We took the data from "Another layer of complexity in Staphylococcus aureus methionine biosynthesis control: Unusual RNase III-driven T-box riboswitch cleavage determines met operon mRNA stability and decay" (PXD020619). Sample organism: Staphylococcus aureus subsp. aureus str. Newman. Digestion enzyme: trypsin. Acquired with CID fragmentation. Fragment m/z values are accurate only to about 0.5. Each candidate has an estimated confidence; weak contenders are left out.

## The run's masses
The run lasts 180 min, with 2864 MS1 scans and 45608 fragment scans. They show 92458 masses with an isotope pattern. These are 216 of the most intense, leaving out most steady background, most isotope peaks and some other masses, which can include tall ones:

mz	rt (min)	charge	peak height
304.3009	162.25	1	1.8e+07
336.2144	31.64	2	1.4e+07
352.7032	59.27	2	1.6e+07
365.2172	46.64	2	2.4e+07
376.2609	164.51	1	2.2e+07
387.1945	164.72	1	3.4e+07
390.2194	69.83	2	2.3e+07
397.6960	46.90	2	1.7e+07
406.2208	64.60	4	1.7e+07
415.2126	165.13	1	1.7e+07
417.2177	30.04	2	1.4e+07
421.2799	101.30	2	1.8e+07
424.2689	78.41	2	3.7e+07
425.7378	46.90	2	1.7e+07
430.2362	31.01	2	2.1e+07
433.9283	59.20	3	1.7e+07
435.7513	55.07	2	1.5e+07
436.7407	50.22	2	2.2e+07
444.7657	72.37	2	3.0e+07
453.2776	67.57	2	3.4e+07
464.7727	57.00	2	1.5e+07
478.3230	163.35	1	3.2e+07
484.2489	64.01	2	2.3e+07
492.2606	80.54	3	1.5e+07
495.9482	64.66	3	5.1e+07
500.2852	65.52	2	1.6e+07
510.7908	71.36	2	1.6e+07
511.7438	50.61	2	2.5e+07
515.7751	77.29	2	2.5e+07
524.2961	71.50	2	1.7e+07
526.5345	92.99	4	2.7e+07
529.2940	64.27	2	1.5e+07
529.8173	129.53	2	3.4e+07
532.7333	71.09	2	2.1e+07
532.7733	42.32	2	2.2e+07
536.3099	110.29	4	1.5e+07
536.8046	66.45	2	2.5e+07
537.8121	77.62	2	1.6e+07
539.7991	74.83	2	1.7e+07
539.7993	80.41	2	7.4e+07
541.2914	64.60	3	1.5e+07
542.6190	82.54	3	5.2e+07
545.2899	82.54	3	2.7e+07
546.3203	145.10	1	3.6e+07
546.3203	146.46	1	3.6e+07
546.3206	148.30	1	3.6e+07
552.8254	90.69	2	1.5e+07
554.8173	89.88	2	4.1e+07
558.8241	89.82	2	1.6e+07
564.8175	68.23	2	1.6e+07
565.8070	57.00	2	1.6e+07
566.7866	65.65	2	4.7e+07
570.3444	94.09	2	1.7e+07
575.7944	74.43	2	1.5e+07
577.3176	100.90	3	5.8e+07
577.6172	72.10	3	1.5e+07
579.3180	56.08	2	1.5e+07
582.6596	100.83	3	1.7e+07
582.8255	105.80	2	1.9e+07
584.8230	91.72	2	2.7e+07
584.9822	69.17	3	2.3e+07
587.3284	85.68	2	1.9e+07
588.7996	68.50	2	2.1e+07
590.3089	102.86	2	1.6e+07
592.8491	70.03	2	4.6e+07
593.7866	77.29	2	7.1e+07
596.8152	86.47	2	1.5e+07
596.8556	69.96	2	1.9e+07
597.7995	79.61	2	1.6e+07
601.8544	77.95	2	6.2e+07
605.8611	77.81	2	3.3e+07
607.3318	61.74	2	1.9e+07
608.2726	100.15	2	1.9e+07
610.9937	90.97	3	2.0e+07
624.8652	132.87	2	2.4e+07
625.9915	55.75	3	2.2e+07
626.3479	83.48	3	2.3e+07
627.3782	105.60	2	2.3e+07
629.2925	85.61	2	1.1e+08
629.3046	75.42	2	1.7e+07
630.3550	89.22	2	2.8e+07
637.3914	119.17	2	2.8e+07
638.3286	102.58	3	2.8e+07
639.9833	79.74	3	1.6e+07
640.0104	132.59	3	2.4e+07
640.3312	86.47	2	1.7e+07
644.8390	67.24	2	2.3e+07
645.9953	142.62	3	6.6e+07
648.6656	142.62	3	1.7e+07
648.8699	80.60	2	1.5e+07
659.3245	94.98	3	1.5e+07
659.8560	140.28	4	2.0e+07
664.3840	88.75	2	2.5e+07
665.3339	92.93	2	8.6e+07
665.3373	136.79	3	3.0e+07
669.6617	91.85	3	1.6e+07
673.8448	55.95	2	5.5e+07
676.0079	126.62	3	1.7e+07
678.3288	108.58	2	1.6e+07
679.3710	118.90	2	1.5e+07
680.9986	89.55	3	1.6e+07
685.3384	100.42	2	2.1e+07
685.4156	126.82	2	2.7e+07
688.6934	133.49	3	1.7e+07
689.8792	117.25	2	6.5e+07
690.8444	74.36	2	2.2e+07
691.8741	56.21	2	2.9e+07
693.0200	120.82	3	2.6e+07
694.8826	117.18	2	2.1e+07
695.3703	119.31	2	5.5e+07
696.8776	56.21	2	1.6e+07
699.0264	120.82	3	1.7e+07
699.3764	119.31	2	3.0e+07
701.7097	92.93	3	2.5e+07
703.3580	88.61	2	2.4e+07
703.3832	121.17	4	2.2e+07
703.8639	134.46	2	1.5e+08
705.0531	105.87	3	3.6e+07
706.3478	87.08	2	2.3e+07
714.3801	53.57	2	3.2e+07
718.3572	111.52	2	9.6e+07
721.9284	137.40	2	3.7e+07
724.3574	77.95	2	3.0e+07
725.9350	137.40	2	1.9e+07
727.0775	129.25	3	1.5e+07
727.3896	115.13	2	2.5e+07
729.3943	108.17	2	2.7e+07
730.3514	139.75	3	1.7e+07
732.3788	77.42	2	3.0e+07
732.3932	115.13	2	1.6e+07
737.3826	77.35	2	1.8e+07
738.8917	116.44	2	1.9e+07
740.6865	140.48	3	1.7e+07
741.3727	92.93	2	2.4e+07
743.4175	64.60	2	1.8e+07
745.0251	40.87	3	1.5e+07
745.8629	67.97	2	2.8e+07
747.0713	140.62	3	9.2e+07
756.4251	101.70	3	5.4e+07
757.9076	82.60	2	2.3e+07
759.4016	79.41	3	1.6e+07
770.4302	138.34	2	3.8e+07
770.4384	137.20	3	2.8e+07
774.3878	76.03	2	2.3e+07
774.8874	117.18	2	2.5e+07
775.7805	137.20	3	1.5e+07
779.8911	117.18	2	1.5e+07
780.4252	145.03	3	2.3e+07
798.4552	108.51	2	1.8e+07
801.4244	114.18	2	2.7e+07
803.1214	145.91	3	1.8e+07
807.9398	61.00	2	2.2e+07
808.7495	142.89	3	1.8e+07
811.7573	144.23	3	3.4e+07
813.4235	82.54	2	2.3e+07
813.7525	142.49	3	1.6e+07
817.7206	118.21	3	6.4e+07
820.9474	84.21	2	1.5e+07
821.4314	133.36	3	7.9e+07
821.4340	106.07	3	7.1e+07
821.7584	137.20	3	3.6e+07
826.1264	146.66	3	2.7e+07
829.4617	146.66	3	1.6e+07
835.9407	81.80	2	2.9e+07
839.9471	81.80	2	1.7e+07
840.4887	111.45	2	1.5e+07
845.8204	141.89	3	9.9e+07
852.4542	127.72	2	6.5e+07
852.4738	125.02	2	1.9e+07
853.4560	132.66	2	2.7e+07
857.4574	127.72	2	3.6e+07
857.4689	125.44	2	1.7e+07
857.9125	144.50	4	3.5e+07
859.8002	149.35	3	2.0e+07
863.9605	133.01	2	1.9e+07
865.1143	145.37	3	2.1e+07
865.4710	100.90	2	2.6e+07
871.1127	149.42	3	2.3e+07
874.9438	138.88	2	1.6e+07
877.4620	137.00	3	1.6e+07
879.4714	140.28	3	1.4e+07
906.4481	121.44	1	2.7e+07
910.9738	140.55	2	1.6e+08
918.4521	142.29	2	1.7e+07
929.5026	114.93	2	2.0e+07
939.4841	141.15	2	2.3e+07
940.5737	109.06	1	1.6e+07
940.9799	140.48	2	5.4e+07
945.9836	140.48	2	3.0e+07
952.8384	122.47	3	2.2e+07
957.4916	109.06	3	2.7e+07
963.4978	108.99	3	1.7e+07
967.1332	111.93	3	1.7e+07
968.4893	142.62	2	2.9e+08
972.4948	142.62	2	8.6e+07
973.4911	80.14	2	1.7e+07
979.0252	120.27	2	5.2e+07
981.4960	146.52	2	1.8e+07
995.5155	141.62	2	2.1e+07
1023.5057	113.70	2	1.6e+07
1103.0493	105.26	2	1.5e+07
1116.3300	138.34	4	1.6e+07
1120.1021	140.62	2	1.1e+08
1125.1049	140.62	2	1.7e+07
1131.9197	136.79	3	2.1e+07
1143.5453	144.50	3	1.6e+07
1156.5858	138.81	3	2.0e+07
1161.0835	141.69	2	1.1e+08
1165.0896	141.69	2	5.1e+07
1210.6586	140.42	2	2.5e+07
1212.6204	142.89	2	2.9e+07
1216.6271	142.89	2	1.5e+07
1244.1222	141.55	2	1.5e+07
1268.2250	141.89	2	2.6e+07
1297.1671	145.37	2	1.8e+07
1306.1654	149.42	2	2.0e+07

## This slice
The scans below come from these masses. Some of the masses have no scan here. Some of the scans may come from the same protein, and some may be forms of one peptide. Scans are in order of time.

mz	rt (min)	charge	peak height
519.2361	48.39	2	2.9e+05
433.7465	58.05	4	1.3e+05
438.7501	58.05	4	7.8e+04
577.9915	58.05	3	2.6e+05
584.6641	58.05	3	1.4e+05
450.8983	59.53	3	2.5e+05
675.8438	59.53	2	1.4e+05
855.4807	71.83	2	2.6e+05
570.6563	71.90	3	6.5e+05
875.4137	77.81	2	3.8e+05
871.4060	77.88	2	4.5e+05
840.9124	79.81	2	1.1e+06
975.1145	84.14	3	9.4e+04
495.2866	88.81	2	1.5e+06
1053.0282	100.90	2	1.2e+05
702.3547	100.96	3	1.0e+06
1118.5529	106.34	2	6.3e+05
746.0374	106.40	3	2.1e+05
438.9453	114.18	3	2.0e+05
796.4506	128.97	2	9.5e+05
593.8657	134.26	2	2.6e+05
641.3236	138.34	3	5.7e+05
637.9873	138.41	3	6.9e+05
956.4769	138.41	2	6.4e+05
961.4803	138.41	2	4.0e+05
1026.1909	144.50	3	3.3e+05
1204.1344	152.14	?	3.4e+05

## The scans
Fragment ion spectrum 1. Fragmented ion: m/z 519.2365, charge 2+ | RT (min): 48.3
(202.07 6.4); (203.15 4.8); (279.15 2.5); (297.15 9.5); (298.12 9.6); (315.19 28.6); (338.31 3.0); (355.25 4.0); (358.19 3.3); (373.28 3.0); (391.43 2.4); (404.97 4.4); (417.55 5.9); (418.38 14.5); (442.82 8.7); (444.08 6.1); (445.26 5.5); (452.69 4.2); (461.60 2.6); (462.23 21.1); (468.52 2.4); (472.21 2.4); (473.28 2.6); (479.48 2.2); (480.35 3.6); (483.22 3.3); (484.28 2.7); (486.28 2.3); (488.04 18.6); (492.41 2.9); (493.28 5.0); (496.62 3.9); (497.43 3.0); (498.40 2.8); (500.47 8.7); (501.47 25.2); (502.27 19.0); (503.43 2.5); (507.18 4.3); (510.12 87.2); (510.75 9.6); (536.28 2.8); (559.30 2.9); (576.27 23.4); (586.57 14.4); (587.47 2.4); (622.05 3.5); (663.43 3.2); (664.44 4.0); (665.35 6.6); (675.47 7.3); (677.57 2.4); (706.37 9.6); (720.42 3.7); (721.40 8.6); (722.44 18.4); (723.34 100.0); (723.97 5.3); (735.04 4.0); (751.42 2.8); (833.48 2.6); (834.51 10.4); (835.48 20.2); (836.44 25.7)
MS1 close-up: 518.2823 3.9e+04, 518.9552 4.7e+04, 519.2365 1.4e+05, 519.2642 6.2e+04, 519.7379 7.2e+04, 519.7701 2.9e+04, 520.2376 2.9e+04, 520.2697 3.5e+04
Matched peaks: 723.34 = y6+, 836.44 = y7+ +I, 202.07 = b2+ +NS, 315.19 = b3+ +I, 706.37 = y6-NH3+, 297.15 = b3-H2O+, 298.12 = b3-NH3+, 462.23 = y4+ or b4+, 576.27 = y5+ or b5+, 510.12 = p-H2O++
First choice: NSIFNGDRD
Assignment confidence: 0.99
Runners-up: none
Protein: GMP reductase (guaC, A6QGN9)

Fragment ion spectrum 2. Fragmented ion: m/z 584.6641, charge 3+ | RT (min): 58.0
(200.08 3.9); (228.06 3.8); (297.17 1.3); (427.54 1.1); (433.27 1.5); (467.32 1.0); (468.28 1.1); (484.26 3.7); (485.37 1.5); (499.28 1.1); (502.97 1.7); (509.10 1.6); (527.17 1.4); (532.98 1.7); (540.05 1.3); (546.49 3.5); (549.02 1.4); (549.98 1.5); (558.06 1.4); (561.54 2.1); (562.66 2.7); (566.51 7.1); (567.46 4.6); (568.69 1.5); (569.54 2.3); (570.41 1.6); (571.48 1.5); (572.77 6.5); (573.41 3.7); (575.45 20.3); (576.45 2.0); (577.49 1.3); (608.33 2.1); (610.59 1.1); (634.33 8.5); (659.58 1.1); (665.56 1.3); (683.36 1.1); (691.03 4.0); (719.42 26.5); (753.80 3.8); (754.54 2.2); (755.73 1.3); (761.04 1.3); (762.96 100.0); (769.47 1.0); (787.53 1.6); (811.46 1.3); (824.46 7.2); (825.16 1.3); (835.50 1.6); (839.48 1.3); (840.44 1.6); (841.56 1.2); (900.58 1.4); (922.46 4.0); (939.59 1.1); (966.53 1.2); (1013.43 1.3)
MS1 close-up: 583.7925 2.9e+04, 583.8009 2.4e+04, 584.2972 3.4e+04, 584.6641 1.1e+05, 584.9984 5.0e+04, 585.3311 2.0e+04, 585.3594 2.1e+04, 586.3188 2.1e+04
Matched peaks: 484.26 = y8++, 634.33 = y11++ +NGE, 691.03 = y12++ +I, 719.42 = y13++ +G, 762.96 = y14++ +S, 228.06 = b2+ +NL, 573.41 = y5-H2O+, 200.08 = a2+
First choice: NLSGINGEIR[+10.0083]PGIVHR[+10.0083]
Assignment confidence: 0.99
Runners-up: none
Protein: Pseudouridine synthase (NWMN_1108, A0A0H3K874)

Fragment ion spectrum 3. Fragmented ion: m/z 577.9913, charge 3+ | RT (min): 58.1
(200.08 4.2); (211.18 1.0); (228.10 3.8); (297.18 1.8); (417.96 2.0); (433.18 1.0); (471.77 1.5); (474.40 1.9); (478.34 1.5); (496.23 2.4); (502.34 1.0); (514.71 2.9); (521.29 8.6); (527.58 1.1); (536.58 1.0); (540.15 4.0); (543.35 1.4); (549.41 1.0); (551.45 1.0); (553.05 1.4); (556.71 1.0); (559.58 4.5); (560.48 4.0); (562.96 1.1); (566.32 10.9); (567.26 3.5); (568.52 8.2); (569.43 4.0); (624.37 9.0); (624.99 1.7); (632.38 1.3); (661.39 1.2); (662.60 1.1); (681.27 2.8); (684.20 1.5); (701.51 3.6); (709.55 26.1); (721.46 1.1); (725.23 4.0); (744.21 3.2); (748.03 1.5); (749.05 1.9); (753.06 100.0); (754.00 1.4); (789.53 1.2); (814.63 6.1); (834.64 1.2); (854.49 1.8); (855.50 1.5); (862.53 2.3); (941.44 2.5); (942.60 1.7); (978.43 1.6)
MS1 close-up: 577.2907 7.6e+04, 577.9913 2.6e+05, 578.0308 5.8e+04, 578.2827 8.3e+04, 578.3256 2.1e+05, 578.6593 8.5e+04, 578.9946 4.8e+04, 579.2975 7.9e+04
Compared with scan 2, this peptide measures about 20.02 Da lighter. The peaks in common include that scan's b2+. Moved by the same mass, divided by the ion's charge: scan 2's y11++ to 624.37, y12++ to 681.27, y13++ to 709.55, y14++ to 753.06.
Matched peaks: 624.37 = y11++, 681.27 = y12++ +I, 709.55 = y13++ +G, 753.06 = y14++ +S, 540.15 = y15+++ +L, 228.10 = b2+ +NL, 200.08 = a2+
First choice: NLSGINGEIRPGIVHR
Assignment confidence: 0.99
Runners-up: none
Protein: Pseudouridine synthase (NWMN_1108, A0A0H3K874)

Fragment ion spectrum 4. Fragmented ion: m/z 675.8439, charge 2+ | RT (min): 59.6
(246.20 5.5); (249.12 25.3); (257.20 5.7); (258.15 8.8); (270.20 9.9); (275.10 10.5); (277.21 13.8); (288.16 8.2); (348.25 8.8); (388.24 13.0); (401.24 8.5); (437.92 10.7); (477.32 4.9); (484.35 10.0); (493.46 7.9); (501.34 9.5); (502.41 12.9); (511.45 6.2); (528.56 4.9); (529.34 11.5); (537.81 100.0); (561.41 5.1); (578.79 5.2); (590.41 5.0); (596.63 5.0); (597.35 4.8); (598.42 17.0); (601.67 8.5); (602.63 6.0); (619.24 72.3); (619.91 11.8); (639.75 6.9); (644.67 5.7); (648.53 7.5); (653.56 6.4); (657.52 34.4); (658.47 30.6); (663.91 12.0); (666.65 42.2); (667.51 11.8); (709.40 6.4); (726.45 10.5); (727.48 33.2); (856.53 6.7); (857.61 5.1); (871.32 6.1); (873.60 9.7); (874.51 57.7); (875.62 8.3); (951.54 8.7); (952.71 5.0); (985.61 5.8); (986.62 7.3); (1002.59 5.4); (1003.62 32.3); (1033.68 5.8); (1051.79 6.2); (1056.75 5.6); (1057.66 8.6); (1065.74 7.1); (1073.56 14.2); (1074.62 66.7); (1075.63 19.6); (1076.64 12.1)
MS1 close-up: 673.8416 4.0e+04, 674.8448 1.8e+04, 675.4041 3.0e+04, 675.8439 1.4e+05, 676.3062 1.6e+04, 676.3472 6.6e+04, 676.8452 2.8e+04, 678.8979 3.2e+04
Matched peaks: 484.35 = y3+ +YK[+8.0142]R[+10.0083], 598.42 = y4+ +N, 727.48 = y5+ +E, 874.51 = y6+ +F, 437.92 = y6++, 1003.62 = y7+ +E, 502.41 = y7++, 1074.62 = y8+ +A, 537.81 = y8++, 619.24 = y9++ +Y, 277.21 = b2+ +LY, 348.25 = b3+ +A, 477.32 = b4+ +E, 709.40 = y5-H2O+, 856.53 = y6-H2O+, 985.61 = y7-H2O+, 986.62 = y7-NH3+, 1057.66 = y8-NH3+, 249.12 = a2+, 1002.59 = a8+, 666.65 = p-H2O++, 875.62 = y6+ isotope, 1075.63 = y8+ isotope
First choice: LYAEFENYK[+8.0142]R[+10.0083]
Assignment confidence: 0.99
Runners-up: none
Protein: Protein GrpE (grpE, A6QHC4)

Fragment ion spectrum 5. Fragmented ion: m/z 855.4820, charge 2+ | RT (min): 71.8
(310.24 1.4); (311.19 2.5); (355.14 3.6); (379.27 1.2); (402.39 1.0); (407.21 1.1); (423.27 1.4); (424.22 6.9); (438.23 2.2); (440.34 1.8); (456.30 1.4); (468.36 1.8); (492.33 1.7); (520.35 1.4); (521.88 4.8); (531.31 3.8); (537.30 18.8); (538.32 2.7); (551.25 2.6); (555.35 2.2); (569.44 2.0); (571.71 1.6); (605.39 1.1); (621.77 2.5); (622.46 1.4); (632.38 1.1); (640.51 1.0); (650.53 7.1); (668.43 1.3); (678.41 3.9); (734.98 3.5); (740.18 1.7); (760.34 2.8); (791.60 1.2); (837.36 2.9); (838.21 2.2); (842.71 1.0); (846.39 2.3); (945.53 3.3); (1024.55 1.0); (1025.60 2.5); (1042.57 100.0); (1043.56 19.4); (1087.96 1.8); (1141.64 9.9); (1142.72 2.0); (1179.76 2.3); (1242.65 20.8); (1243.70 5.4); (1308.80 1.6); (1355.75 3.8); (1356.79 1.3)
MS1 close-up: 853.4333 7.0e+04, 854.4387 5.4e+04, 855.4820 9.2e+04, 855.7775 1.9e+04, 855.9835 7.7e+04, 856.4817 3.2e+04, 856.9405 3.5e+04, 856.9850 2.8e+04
Matched peaks: 531.31 = y4+, 760.34 = y6+ +ND, 945.53 = y8+ +GK, 1042.57 = y9+ +P, 521.88 = y9++, 1141.64 = y10+ +V, 1242.65 = y11+ +T, 621.77 = y11++, 1355.75 = y12+ +I, 678.41 = y12++, 734.98 = y13++ +L, 355.14 = b4+, 1179.76 = b12+, 1025.60 = y9-NH3+, 551.25 = b6-H2O+, 650.53 = b7-H2O+, 1043.56 = y9+ isotope, 1142.72 = y10+ isotope, 1243.70 = y11+ isotope, 1356.79 = y12+ isotope
First choice: GALLITVPGKNDEVQR
Assignment confidence: 0.99
Runners-up: none
Protein: Uncharacterized protein (NWMN_1278, A0A0H3K8J2)

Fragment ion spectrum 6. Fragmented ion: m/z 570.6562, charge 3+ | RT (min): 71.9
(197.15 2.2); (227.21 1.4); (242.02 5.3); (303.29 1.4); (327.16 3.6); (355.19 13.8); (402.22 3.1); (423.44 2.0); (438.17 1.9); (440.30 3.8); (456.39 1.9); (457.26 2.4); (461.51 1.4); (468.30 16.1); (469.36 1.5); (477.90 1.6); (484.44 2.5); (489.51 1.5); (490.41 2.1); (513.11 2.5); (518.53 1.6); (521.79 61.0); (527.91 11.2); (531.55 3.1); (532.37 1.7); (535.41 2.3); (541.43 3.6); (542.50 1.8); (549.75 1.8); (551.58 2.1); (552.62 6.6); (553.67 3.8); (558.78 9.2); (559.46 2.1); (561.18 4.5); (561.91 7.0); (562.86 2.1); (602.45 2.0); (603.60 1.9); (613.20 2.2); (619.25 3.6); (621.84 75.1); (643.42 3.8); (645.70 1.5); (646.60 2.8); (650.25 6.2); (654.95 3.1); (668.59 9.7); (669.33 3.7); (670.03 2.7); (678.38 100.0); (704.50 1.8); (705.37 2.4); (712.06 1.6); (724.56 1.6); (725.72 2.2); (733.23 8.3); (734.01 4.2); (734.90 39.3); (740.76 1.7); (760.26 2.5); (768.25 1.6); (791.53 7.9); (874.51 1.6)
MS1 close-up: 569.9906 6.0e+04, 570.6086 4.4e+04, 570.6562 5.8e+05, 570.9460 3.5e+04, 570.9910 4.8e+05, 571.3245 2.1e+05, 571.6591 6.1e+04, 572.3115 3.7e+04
The same neutral mass as scan 5, in a different charge state and at about the same time. The peaks in common include scan 5's b4+, y6+, y9++, y11++, y12++ and y13++.
Matched peaks: 402.22 = y3+ +VQR, 760.26 = y6+ +NDE, 521.79 = y9++ +PGK, 621.84 = y11++ +TV, 678.38 = y12++ +I, 734.90 = y13++ +L, 791.53 = y14++ +L, 527.91 = y14+++, 242.02 = b3+ +GAL, 355.19 = b4+ +L, 468.30 = b5+ +I, 668.59 = b7+ +TV, 654.95 = b13++, 469.36 = b5+ isotope
First choice: GALLITVPGKNDEVQR
Assignment confidence: 0.99
Runners-up: none
Protein: Uncharacterized protein (NWMN_1278, A0A0H3K8J2)

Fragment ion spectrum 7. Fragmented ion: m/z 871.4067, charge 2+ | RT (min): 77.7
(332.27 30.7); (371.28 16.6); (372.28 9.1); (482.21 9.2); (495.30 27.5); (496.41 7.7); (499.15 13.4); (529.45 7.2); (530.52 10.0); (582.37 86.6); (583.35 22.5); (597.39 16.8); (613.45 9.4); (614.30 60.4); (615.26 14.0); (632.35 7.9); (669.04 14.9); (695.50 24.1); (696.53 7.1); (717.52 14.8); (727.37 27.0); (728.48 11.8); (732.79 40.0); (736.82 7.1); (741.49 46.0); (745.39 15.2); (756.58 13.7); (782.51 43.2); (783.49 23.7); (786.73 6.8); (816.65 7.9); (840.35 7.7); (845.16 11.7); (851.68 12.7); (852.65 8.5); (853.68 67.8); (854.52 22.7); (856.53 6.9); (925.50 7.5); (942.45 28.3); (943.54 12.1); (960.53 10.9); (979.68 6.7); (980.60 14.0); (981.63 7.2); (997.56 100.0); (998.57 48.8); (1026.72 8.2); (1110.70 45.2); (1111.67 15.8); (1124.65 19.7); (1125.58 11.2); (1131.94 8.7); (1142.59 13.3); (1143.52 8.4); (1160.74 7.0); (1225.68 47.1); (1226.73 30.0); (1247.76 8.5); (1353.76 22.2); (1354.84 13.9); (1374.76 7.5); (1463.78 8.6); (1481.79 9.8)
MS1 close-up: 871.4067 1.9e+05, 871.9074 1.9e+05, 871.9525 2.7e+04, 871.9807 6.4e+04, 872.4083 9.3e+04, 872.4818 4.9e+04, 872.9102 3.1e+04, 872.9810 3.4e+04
Matched peaks: 332.27 = y4+, 495.30 = y5+ +Y, 582.37 = y6+ +S, 695.50 = y7+ +I, 782.51 = y8+ +S, 997.56 = y10+ +QS, 1110.70 = y11+ +L, 1225.68 = y12+ +D, 613.45 = y12++, 1353.76 = y13+ +Q, 1481.79 = y14+ +Q, 741.49 = y14++, 632.35 = b5+, 745.39 = b6+ +L, 960.53 = b8+ +QS, 1160.74 = b10+ +SI, 1247.76 = b11+ +S, 979.68 = y10-H2O+, 980.60 = y10-NH3+, 371.28 = b3-H2O+, 614.30 = b5-H2O+, 727.37 = b6-H2O+, 856.53 = b7-NH3+, 942.45 = b8-H2O+, 1142.59 = b10-H2O+, 499.15 = b4-H2O+ or y10++, 1463.78 = y14-H2O+ or b13-H2O+, 496.41 = y5+ isotope, 583.35 = y6+ isotope, 696.53 = y7+ isotope, 728.48 = b6-H2O+ isotope, 783.49 = y8+ isotope, 943.54 = b8-H2O+ isotope, 981.63 = y10-NH3+ isotope, 998.57 = y10+ isotope, 1111.67 = y11+ isotope, 1143.52 = b10-H2O+ isotope, 1226.73 = y12+ isotope, 1354.84 = y13+ isotope
First choice: EMQQDLQSSISYAGGK
Assignment confidence: 0.99
Runners-up: none
Protein: GMP reductase (guaC, A6QGN9)

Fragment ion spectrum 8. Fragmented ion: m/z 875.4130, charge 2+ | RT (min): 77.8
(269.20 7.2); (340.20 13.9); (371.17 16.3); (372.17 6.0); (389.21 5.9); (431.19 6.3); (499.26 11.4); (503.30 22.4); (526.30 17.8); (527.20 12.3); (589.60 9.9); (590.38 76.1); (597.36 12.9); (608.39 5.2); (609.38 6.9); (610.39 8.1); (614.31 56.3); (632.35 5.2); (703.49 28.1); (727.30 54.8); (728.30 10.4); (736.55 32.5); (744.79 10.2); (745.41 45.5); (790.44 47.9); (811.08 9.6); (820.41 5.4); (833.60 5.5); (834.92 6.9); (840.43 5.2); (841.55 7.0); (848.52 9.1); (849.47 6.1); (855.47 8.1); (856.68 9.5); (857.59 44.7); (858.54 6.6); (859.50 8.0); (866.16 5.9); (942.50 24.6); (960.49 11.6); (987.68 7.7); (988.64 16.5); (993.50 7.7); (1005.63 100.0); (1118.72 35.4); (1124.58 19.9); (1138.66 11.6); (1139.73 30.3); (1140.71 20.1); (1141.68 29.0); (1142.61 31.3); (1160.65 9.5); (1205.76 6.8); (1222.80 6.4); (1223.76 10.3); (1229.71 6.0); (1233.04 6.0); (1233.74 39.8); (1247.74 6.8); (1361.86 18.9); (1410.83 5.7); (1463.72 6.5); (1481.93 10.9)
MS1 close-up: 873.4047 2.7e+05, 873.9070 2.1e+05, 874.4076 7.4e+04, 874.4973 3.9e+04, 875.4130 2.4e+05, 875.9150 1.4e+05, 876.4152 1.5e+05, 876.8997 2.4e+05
Against scan 7, this peptide measures about 8.01 Da heavier. The peaks in common include scan 7's b5+, b6+, b8+, b10+ and b11+. Shifted by that mass: scan 7's y4+ to 340.20, y6+ to 590.38, y7+ to 703.49, y8+ to 790.44, y10+ to 1005.63.
Matched peaks: 269.20 = y3+ +GGK[+8.0142], 340.20 = y4+ +A, 590.38 = y6+ +SY, 703.49 = y7+ +I, 790.44 = y8+ +S, 1005.63 = y10+ +QS, 1118.72 = y11+ +L, 1233.74 = y12+ +D, 1361.86 = y13+ +Q, 811.08 = y15++ +MQ, 389.21 = b3+ +EMQ, 632.35 = b5+ +QD, 745.41 = b6+ +L, 960.49 = b8+ +QS, 1160.65 = b10+ +SI, 1247.74 = b11+ +S, 1410.83 = b12+ +Y, 859.50 = y9-H2O+, 987.68 = y10-H2O+, 988.64 = y10-NH3+, 608.39 = y12-H2O++, 736.55 = y14-H2O++, 371.17 = b3-H2O+, 499.26 = b4-H2O+, 614.31 = b5-H2O+, 727.30 = b6-H2O+, 855.47 = b7-H2O+, 942.50 = b8-H2O+, 1142.61 = b10-H2O+, 1229.71 = b11-H2O+, 1463.72 = b13-H2O+, 503.30 = y5+ or y10++
First choice: EMQQDLQSSISYAGGK[+8.0142]
Assignment confidence: 0.99
Runners-up: none
Protein: GMP reductase (guaC, A6QGN9)

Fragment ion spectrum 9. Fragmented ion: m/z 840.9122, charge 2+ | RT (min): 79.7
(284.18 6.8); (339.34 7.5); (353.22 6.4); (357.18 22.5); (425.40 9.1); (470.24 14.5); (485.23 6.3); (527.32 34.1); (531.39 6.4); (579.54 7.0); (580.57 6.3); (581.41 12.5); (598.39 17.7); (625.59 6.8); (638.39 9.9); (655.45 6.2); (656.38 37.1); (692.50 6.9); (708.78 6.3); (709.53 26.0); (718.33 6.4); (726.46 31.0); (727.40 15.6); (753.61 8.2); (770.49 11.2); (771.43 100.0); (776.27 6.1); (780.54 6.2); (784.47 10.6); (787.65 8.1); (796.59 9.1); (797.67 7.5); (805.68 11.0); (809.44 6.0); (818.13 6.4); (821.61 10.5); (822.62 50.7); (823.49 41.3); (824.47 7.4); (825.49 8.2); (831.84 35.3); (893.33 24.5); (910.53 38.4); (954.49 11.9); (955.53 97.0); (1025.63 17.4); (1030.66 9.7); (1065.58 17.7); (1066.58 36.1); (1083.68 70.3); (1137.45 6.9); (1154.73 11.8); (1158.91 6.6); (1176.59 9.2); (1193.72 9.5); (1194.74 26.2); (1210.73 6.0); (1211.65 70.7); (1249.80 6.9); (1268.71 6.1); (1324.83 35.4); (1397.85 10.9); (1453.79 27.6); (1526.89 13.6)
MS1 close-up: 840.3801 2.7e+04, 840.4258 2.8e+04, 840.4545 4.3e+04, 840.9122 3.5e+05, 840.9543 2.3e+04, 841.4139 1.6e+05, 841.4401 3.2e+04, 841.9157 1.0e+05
Matched peaks: 284.18 = y2+ +EK[+8.0142], 527.32 = y4+ +NE, 656.38 = y5+ +E, 771.43 = y6+ +D, 955.53 = y8+ +LA, 1083.68 = y9+ +Q, 1211.65 = y10+ +Q, 1324.83 = y11+ +L, 1453.79 = y12+ +E, 784.47 = y13++ +N, 357.18 = b3+ +INE, 470.24 = b4+ +L, 598.39 = b5+ +Q, 726.46 = b6+ +Q, 910.53 = b8+ +LA, 1025.63 = b9+ +D, 1154.73 = b10+ +E, 1268.71 = b11+ +N, 1397.85 = b12+ +E, 1526.89 = b13+ +E, 638.39 = y5-H2O+, 825.49 = y7-NH3+, 1065.58 = y9-H2O+, 1066.58 = y9-NH3+, 1193.72 = y10-H2O+, 339.34 = b3-H2O+, 581.41 = b5-NH3+, 709.53 = b6-NH3+, 821.61 = b7-H2O+, 831.84 = p-H2O++, 727.40 = b6+ isotope
First choice: INELQQLADENEEK[+8.0142]
Assignment confidence: 0.99
Runners-up: none
Protein: Protein GrpE (grpE, A6QHC4)

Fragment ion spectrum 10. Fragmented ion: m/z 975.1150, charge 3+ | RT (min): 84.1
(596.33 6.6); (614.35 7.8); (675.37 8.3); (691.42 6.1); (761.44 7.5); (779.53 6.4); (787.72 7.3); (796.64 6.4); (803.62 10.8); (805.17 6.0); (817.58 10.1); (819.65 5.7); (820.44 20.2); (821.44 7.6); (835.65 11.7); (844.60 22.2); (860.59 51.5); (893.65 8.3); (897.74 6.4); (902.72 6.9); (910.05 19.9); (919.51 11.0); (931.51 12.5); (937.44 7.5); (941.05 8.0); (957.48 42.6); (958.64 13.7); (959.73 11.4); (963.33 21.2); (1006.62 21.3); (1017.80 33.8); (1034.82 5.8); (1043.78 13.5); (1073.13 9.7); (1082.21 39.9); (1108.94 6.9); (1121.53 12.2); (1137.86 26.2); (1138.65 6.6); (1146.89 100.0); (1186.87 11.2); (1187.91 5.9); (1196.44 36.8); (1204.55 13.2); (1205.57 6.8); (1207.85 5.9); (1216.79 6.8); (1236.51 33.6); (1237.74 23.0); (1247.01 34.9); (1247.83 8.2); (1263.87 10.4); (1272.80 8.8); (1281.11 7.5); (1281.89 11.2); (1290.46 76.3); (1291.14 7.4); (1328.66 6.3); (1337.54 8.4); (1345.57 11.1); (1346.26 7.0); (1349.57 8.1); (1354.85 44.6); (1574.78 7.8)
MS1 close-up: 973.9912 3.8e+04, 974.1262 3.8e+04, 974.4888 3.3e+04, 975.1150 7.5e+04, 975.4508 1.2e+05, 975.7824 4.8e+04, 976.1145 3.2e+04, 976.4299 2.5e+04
Matched peaks: 691.42 = y6+, 820.44 = y7+ +E, 919.51 = y8+ +V, 1006.62 = y9+ +S, 1121.53 = y10+ +D, 1236.51 = y11+ +D, 1349.57 = y12+ +I, 675.37 = y12++, 796.64 = y14++ +QN, 860.59 = y15++ +K, 910.05 = y16++ +V, 1017.80 = y18++ +TN, 1082.21 = y19++ +E, 1146.89 = y20++ +E, 1196.44 = y21++ +V, 1247.01 = y22++ +T, 1290.46 = y23++ +S, 1354.85 = y24++ +E, 761.44 = b7+, 1204.55 = b11+, 1574.78 = b14+ +KQN, 844.60 = b15++ +I, 1216.79 = b22++, 1073.13 = y19-H2O++, 614.35 = b6-H2O+, 835.65 = b15-H2O++, 1345.57 = b24++ or y24-H2O++, 821.44 = y7+ isotope, 1205.57 = b11+ isotope
First choice: NTESTVEETNVKQNIDDSVEQAEESK
Assignment confidence: 0.99
Runners-up: none
Protein: Protein GrpE (grpE, A6QHC4)

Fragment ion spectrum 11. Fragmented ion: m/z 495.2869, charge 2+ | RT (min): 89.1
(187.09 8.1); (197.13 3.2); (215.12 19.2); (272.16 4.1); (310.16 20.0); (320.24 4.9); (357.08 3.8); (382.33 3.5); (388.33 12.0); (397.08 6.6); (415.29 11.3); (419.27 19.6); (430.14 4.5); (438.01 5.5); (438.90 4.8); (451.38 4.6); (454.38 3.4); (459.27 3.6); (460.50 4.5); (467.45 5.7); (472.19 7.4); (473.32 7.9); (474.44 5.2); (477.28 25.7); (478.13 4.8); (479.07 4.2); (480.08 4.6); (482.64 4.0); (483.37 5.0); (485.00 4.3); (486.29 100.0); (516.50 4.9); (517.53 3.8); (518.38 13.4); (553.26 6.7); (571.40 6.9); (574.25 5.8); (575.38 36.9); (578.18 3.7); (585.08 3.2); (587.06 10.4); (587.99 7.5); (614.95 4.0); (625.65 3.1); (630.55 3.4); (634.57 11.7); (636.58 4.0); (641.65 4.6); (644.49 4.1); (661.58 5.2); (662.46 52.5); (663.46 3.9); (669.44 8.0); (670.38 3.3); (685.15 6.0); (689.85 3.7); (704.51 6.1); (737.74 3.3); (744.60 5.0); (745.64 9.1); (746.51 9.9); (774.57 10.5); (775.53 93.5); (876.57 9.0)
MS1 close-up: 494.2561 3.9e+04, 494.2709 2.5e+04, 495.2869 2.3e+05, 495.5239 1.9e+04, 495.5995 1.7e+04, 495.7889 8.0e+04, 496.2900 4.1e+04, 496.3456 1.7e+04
Matched peaks: 272.16 = y2+ +SR[+10.0083], 419.27 = y3+ +F, 518.38 = y4+ +V, 575.38 = y5+ +G, 662.46 = y6+ +S, 775.53 = y7+ +L, 388.33 = y7++, 876.57 = y8+ +T, 215.12 = b2+ +LT, 415.29 = b4+ +LS, 571.40 = b6+ +GV, 197.13 = b2-H2O+, 310.16 = b3-H2O+, 454.38 = b5-H2O+, 187.09 = a2+, 486.29 = p-H2O++, 663.46 = y6+ isotope
First choice: LTLSGVFSR[+10.0083]
Assignment confidence: 0.99
Runners-up: none
Protein: Serine-protein kinase RsbW (rsbW, A6QIR1)

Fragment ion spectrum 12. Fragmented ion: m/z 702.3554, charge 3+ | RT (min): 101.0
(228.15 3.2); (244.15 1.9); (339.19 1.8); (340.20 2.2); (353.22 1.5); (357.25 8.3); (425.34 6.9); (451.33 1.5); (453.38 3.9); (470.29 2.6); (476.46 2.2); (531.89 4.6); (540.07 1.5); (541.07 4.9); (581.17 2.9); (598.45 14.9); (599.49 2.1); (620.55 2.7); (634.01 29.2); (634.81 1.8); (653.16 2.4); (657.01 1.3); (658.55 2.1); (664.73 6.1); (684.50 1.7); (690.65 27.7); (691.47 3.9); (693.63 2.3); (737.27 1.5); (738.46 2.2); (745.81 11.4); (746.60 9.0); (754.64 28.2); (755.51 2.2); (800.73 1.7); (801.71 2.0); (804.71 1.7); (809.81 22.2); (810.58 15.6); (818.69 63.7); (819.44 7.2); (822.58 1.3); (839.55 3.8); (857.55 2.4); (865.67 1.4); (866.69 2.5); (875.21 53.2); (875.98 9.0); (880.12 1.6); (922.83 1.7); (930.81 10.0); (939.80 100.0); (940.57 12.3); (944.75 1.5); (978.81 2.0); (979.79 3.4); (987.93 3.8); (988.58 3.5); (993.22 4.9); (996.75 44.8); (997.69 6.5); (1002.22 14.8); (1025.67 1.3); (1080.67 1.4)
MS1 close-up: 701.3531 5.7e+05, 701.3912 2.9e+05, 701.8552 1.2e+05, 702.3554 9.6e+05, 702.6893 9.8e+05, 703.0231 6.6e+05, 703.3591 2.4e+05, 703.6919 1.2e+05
Compared with scan 9, this peptide measures about 424.23 Da heavier. Recurring here: scan 9's b3+ and b4+. Shifted by that mass, divided by the ion's charge: that scan's y13++ to 996.75 (y16++ here).
Matched peaks: 476.46 = y7++, 541.07 = y8++ +E, 634.01 = y10++ +AD, 754.64 = y12++ +QL, 818.69 = y13++ +Q, 875.21 = y14++ +L, 939.80 = y15++ +E, 996.75 = y16++ +N, 228.15 = b2+ +IN, 357.25 = b3+ +E, 470.29 = b4+ +L, 839.55 = b7+ +QQL, 531.89 = y8-H2O++, 340.20 = b3-NH3+, 598.45 = y9++ or b5+, 690.65 = y11++ or b12-H2O++, 745.81 = y12-H2O++ or y12-NH3++, 809.81 = y13-H2O++ or y13-NH3++, 930.81 = y15-H2O++ or y15-NH3++
First choice: INELQQLADENEEKYLR
Assignment confidence: 0.99
Runners-up: none
Protein: Protein GrpE (grpE, A6QHC4)

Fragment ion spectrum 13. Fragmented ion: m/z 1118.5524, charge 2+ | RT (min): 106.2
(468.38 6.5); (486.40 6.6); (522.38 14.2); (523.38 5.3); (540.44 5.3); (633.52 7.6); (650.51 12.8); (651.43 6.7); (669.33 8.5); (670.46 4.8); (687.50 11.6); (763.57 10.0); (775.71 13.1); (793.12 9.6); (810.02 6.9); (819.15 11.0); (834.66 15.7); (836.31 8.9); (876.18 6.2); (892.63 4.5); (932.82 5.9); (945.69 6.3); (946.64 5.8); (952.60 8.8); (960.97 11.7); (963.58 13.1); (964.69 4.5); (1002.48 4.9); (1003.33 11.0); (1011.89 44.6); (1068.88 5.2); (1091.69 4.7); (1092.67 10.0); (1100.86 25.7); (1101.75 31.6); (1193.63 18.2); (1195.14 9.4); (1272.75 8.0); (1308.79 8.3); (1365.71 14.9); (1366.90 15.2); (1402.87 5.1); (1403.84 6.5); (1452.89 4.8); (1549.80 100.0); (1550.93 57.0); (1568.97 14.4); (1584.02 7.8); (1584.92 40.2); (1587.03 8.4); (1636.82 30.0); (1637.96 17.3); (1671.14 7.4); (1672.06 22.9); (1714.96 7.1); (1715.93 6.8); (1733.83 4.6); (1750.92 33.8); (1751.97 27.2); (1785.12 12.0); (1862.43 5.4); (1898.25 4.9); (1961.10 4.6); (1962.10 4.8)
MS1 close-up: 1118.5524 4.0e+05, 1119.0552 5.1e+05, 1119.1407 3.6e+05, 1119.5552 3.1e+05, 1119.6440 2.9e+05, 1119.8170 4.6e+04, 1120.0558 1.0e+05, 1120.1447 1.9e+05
Matched peaks: 522.38 = y4+, 650.51 = y5+ +Q, 763.57 = y6+ +I, 834.66 = y7+ +A, 963.58 = y8+ +E, 1092.67 = y9+ +E, 1193.63 = y10+ +T, 1308.79 = y11+ +D, 1365.71 = y12+ +G, 1452.89 = y13+ +S, 1549.80 = y14+ +P, 775.71 = y14++, 1636.82 = y15+ +S, 819.15 = y15++, 1750.92 = y16+ +N, 876.18 = y16++, 932.82 = y17++ +I, 960.97 = y18++ +G, 1011.89 = y19++ +T, 486.40 = b5+, 687.50 = b7+ +NS, 1402.87 = b14+, 1714.96 = b17+ +AIQ, 1961.10 = b19+ +FV, 633.52 = y5-NH3+, 945.69 = y8-H2O+, 810.02 = y15-H2O++, 1733.83 = y16-NH3+, 468.38 = b5-H2O+, 669.33 = b7-H2O+, 523.38 = y4+ isotope, 651.43 = y5+ isotope, 964.69 = y8+ isotope, 1366.90 = y12+ isotope, 1550.93 = y14+ isotope, 1637.96 = y15+ isotope, 1715.93 = b17+ isotope, 1751.97 = y16+ isotope, 1962.10 = b19+ isotope
First choice: TLTGINSPSGDTEEAIQFVEK
Assignment confidence: 0.99
Runners-up: none
Protein: Uncharacterized protein (NWMN_1278, A0A0H3K8J2)

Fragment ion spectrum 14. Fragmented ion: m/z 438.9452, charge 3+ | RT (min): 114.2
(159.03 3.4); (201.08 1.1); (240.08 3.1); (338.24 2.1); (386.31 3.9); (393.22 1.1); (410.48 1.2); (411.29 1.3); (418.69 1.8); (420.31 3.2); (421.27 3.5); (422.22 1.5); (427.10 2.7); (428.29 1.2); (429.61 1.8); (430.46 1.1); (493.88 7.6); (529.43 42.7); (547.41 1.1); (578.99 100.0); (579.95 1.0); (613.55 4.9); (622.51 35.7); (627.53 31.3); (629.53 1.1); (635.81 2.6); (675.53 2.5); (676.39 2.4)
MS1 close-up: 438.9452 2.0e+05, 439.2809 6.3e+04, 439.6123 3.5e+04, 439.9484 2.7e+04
Matched peaks: 493.88 = y8++, 529.43 = y9++ +A, 578.99 = y10++ +V, 386.31 = y10+++, 622.51 = y11++ +S, 159.03 = b2+ +AS, 613.55 = y11-H2O++, 240.08 = b3-H2O+
First choice: ASVAMILQLLKK
Assignment confidence: 0.99
Runners-up: none
Protein: Uncharacterized protein (NWMN_1278, A0A0H3K8J2)

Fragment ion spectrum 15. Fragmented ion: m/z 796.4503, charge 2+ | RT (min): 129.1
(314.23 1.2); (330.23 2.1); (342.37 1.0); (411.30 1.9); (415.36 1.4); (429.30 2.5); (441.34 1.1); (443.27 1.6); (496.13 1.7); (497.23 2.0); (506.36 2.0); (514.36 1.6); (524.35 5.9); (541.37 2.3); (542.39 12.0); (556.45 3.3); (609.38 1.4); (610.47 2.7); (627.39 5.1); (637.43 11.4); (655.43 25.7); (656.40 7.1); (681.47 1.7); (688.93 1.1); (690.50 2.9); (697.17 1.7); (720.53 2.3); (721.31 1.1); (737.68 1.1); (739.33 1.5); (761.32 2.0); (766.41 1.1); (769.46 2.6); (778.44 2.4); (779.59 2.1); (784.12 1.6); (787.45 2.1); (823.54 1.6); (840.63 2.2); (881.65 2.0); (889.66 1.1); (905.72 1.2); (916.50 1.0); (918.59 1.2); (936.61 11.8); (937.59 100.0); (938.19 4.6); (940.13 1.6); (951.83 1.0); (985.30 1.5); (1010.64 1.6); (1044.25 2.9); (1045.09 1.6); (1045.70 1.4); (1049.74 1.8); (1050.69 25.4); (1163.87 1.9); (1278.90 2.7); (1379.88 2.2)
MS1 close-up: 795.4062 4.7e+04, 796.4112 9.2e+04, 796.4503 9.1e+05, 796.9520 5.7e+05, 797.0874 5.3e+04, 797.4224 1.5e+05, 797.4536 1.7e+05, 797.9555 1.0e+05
Matched peaks: 541.37 = y4+, 656.40 = y5+ +D, 769.46 = y6+ +I, 840.63 = y7+ +A, 937.59 = y8+ +P, 1050.69 = y9+ +L, 690.50 = y12++ +TDI, 429.30 = b4+, 542.39 = b5+ +I, 655.43 = b6+ +L, 936.61 = b9+ +PAI, 637.43 = b6-H2O+, 627.39 = a6+, 787.45 = p-H2O++
First choice: VLTDILPAIDNIER[+10.0083]
Assignment confidence: 0.99
Runners-up: none
Protein: Protein GrpE (grpE, A6QHC4)

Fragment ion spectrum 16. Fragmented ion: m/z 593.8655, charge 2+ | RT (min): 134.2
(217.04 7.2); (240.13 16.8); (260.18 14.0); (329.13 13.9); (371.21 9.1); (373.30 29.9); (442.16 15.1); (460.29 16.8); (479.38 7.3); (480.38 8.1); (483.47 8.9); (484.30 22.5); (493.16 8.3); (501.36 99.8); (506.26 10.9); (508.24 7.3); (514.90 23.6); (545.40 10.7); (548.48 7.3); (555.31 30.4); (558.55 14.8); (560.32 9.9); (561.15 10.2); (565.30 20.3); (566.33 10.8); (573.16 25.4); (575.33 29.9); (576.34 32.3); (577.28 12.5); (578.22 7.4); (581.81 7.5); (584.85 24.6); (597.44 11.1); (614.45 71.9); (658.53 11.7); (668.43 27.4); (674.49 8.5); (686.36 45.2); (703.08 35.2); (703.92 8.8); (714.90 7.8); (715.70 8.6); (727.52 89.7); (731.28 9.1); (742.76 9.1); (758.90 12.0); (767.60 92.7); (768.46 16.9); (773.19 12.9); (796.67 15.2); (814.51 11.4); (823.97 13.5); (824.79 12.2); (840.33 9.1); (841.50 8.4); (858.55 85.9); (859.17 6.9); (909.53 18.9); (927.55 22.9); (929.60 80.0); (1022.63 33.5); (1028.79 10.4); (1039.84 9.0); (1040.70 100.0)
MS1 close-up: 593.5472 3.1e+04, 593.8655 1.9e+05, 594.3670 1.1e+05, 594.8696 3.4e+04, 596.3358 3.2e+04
Matched peaks: 260.18 = y2+ +LK, 373.30 = y3+ +L, 501.36 = y4+ +Q, 614.45 = y5+ +L, 727.52 = y6+ +I, 858.55 = y7+ +M, 929.60 = y8+ +A, 1028.79 = y9+ +V, 514.90 = y9++, 558.55 = y10++ +S, 329.13 = b4+, 460.29 = b5+ +M, 686.36 = b7+ +IL, 814.51 = b8+ +Q, 927.55 = b9+ +L, 1040.70 = b10+ +L, 484.30 = y4-NH3+, 597.44 = y5-NH3+, 240.13 = b3-H2O+, 442.16 = b5-H2O+, 555.31 = b6-H2O+, 668.43 = b7-H2O+, 909.53 = b9-H2O+, 1022.63 = b10-H2O+, 584.85 = p-H2O++
First choice: ASVAMILQLLK
Assignment confidence: 0.99
Runners-up: none
Protein: Uncharacterized protein (NWMN_1278, A0A0H3K8J2)

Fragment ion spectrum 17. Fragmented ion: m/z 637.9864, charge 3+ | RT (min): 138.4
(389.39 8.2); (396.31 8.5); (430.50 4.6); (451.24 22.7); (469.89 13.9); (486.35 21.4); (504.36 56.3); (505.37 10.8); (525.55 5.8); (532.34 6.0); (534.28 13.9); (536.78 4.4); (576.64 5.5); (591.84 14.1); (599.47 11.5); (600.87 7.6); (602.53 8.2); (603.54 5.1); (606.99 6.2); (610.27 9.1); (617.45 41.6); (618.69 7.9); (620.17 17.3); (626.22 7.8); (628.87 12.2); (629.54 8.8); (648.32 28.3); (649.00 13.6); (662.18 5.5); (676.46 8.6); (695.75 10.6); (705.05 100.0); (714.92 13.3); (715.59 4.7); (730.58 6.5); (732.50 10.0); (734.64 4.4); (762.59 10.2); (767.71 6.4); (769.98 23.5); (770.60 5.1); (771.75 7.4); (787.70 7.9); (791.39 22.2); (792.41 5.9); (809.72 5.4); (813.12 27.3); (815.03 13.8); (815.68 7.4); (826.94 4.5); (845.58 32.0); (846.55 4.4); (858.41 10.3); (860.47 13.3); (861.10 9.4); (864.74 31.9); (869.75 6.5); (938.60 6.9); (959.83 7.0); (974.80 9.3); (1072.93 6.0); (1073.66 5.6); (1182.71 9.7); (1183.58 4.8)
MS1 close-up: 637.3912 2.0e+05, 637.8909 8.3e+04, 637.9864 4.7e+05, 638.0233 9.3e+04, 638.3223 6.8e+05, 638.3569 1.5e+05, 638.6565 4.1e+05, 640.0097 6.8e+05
Matched peaks: 389.39 = y3+ +TIR, 504.36 = y4+ +D, 617.45 = y5+ +L, 730.58 = y6+ +L, 845.58 = y7+ +D, 451.24 = b4+, 676.46 = b6+ +PQ, 791.39 = b7+ +D, 396.31 = b7++, 938.60 = b8+ +F, 469.89 = b8++, 534.28 = b9++ +E, 1182.71 = b10+ +D, 591.84 = b10++, 648.32 = b11++ +L, 705.05 = b12++ +L, 762.59 = b13++ +D, 813.12 = b14++ +T, 486.35 = y4-H2O+, 599.47 = y5-H2O+, 860.47 = b15-H2O++, 505.37 = y4+ isotope, 792.41 = b7+ isotope, 846.55 = y7+ isotope, 1183.58 = b10+ isotope
First choice: HAELPQDFEDLLDTIR
Assignment confidence: 0.99
Runners-up: none
Protein: Pseudouridine synthase (NWMN_1108, A0A0H3K874)

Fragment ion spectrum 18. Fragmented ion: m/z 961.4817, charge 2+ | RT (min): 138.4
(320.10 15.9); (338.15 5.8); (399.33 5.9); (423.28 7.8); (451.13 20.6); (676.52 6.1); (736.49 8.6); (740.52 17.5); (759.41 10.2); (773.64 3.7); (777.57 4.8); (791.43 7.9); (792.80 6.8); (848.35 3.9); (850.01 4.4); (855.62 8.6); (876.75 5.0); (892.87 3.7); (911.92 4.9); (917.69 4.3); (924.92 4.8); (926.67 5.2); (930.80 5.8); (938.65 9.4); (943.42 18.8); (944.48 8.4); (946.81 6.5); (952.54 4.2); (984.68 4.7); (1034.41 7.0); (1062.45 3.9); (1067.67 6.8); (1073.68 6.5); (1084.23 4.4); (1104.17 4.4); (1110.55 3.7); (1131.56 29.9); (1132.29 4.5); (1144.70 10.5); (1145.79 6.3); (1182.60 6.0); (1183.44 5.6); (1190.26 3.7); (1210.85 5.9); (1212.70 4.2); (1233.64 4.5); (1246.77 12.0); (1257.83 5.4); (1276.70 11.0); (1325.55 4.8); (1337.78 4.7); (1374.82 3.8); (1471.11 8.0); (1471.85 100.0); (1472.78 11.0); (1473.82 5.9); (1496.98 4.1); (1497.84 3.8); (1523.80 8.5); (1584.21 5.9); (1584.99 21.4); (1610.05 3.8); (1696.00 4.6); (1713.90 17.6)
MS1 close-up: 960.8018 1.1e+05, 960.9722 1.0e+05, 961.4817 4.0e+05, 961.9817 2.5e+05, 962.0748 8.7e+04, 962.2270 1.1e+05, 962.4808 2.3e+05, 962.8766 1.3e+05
Against scan 17, this peptide measures about 10.01 Da heavier. Shared peaks include that scan's b4+, b6+, b7+, b8+ and b10+. Shifted by that mass: that scan's y3+ to 399.33, y6+ to 740.52, y7+ to 855.62.
Matched peaks: 399.33 = y3+ +TIR[+10.0083], 740.52 = y6+ +LLD, 855.62 = y7+ +D, 984.68 = y8+ +E, 1131.56 = y9+ +F, 1246.77 = y10+ +D, 1374.82 = y11+ +Q, 1471.85 = y12+ +P, 736.49 = y12++, 1584.99 = y13+ +L, 1713.90 = y14+ +E, 338.15 = b3+ +HAE, 451.13 = b4+ +L, 676.52 = b6+ +PQ, 791.43 = b7+ +D, 938.65 = b8+ +F, 1067.67 = b9+ +E, 1182.60 = b10+ +D, 1523.80 = b13+ +LLD, 1696.00 = y14-H2O+, 320.10 = b3-H2O+, 773.64 = b7-H2O+, 423.28 = a4+, 952.54 = p-H2O++, 1183.44 = b10+ isotope, 1472.78 = y12+ isotope
First choice: HAELPQDFEDLLDTIR[+10.0083]
Assignment confidence: 0.99
Runners-up: none
Protein: Pseudouridine synthase (NWMN_1108, A0A0H3K874)

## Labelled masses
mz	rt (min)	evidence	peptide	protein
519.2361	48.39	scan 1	NSIFNGDRD	guaC
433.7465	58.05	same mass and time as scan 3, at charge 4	NLSGINGEIRPGIVHR	Pseudouridine synthase (A0A0H3K874)
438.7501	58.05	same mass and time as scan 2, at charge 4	NLSGINGEIR[+10.0083]PGIVHR[+10.0083]	Pseudouridine synthase (A0A0H3K874)
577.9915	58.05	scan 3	NLSGINGEIRPGIVHR	Pseudouridine synthase (A0A0H3K874)
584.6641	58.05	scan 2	NLSGINGEIR[+10.0083]PGIVHR[+10.0083]	Pseudouridine synthase (A0A0H3K874)
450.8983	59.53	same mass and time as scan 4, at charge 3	LYAEFENYK[+8.0142]R[+10.0083]	grpE
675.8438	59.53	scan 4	LYAEFENYK[+8.0142]R[+10.0083]	grpE
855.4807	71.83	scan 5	GALLITVPGKNDEVQR	Uncharacterized protein (A0A0H3K8J2)
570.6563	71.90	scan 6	GALLITVPGKNDEVQR	Uncharacterized protein (A0A0H3K8J2)
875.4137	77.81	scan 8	EMQQDLQSSISYAGGK[+8.0142]	guaC
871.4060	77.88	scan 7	EMQQDLQSSISYAGGK	guaC
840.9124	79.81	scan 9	INELQQLADENEEK[+8.0142]	grpE
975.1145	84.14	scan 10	NTESTVEETNVKQNIDDSVEQAEESK	grpE
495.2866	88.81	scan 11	LTLSGVFSR[+10.0083]	rsbW
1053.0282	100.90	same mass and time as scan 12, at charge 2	INELQQLADENEEKYLR	grpE
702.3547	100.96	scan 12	INELQQLADENEEKYLR	grpE
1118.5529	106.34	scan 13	TLTGINSPSGDTEEAIQFVEK	Uncharacterized protein (A0A0H3K8J2)
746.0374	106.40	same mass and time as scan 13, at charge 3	TLTGINSPSGDTEEAIQFVEK	Uncharacterized protein (A0A0H3K8J2)
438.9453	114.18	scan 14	ASVAMILQLLKK	Uncharacterized protein (A0A0H3K8J2)
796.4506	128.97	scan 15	VLTDILPAIDNIER[+10.0083]	grpE
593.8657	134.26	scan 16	ASVAMILQLLK	Uncharacterized protein (A0A0H3K8J2)
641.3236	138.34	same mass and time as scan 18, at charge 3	HAELPQDFEDLLDTIR[+10.0083]	Pseudouridine synthase (A0A0H3K874)
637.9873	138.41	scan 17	HAELPQDFEDLLDTIR	Pseudouridine synthase (A0A0H3K874)
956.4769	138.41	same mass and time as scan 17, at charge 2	HAELPQDFEDLLDTIR	Pseudouridine synthase (A0A0H3K874)
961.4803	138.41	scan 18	HAELPQDFEDLLDTIR[+10.0083]	Pseudouridine synthase (A0A0H3K874)
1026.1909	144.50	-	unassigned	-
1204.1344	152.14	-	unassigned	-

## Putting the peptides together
- Scans 1, 7 and 8: 2 peptides of GMP reductase (guaC, A6QGN9). These scans cover residues 287-302 and 317-325 of its 325 residues.
- Scans 2, 3, 17 and 18: 2 peptides of Pseudouridine synthase (NWMN_1108, A0A0H3K874). These scans cover residues 122-137 and 286-301 of its 305 residues.
- Scans 4, 9, 10, 12 and 15: 5 peptides of Protein GrpE (grpE, A6QHC4). These scans cover residues 11-36, 63-89 and 106-119 of its 208 residues.
- Scans 5, 6, 13, 14 and 16: 4 peptides of Uncharacterized protein (NWMN_1278, A0A0H3K8J2). These scans cover residues 10-30, 45-60 and 185-196 of its 343 residues.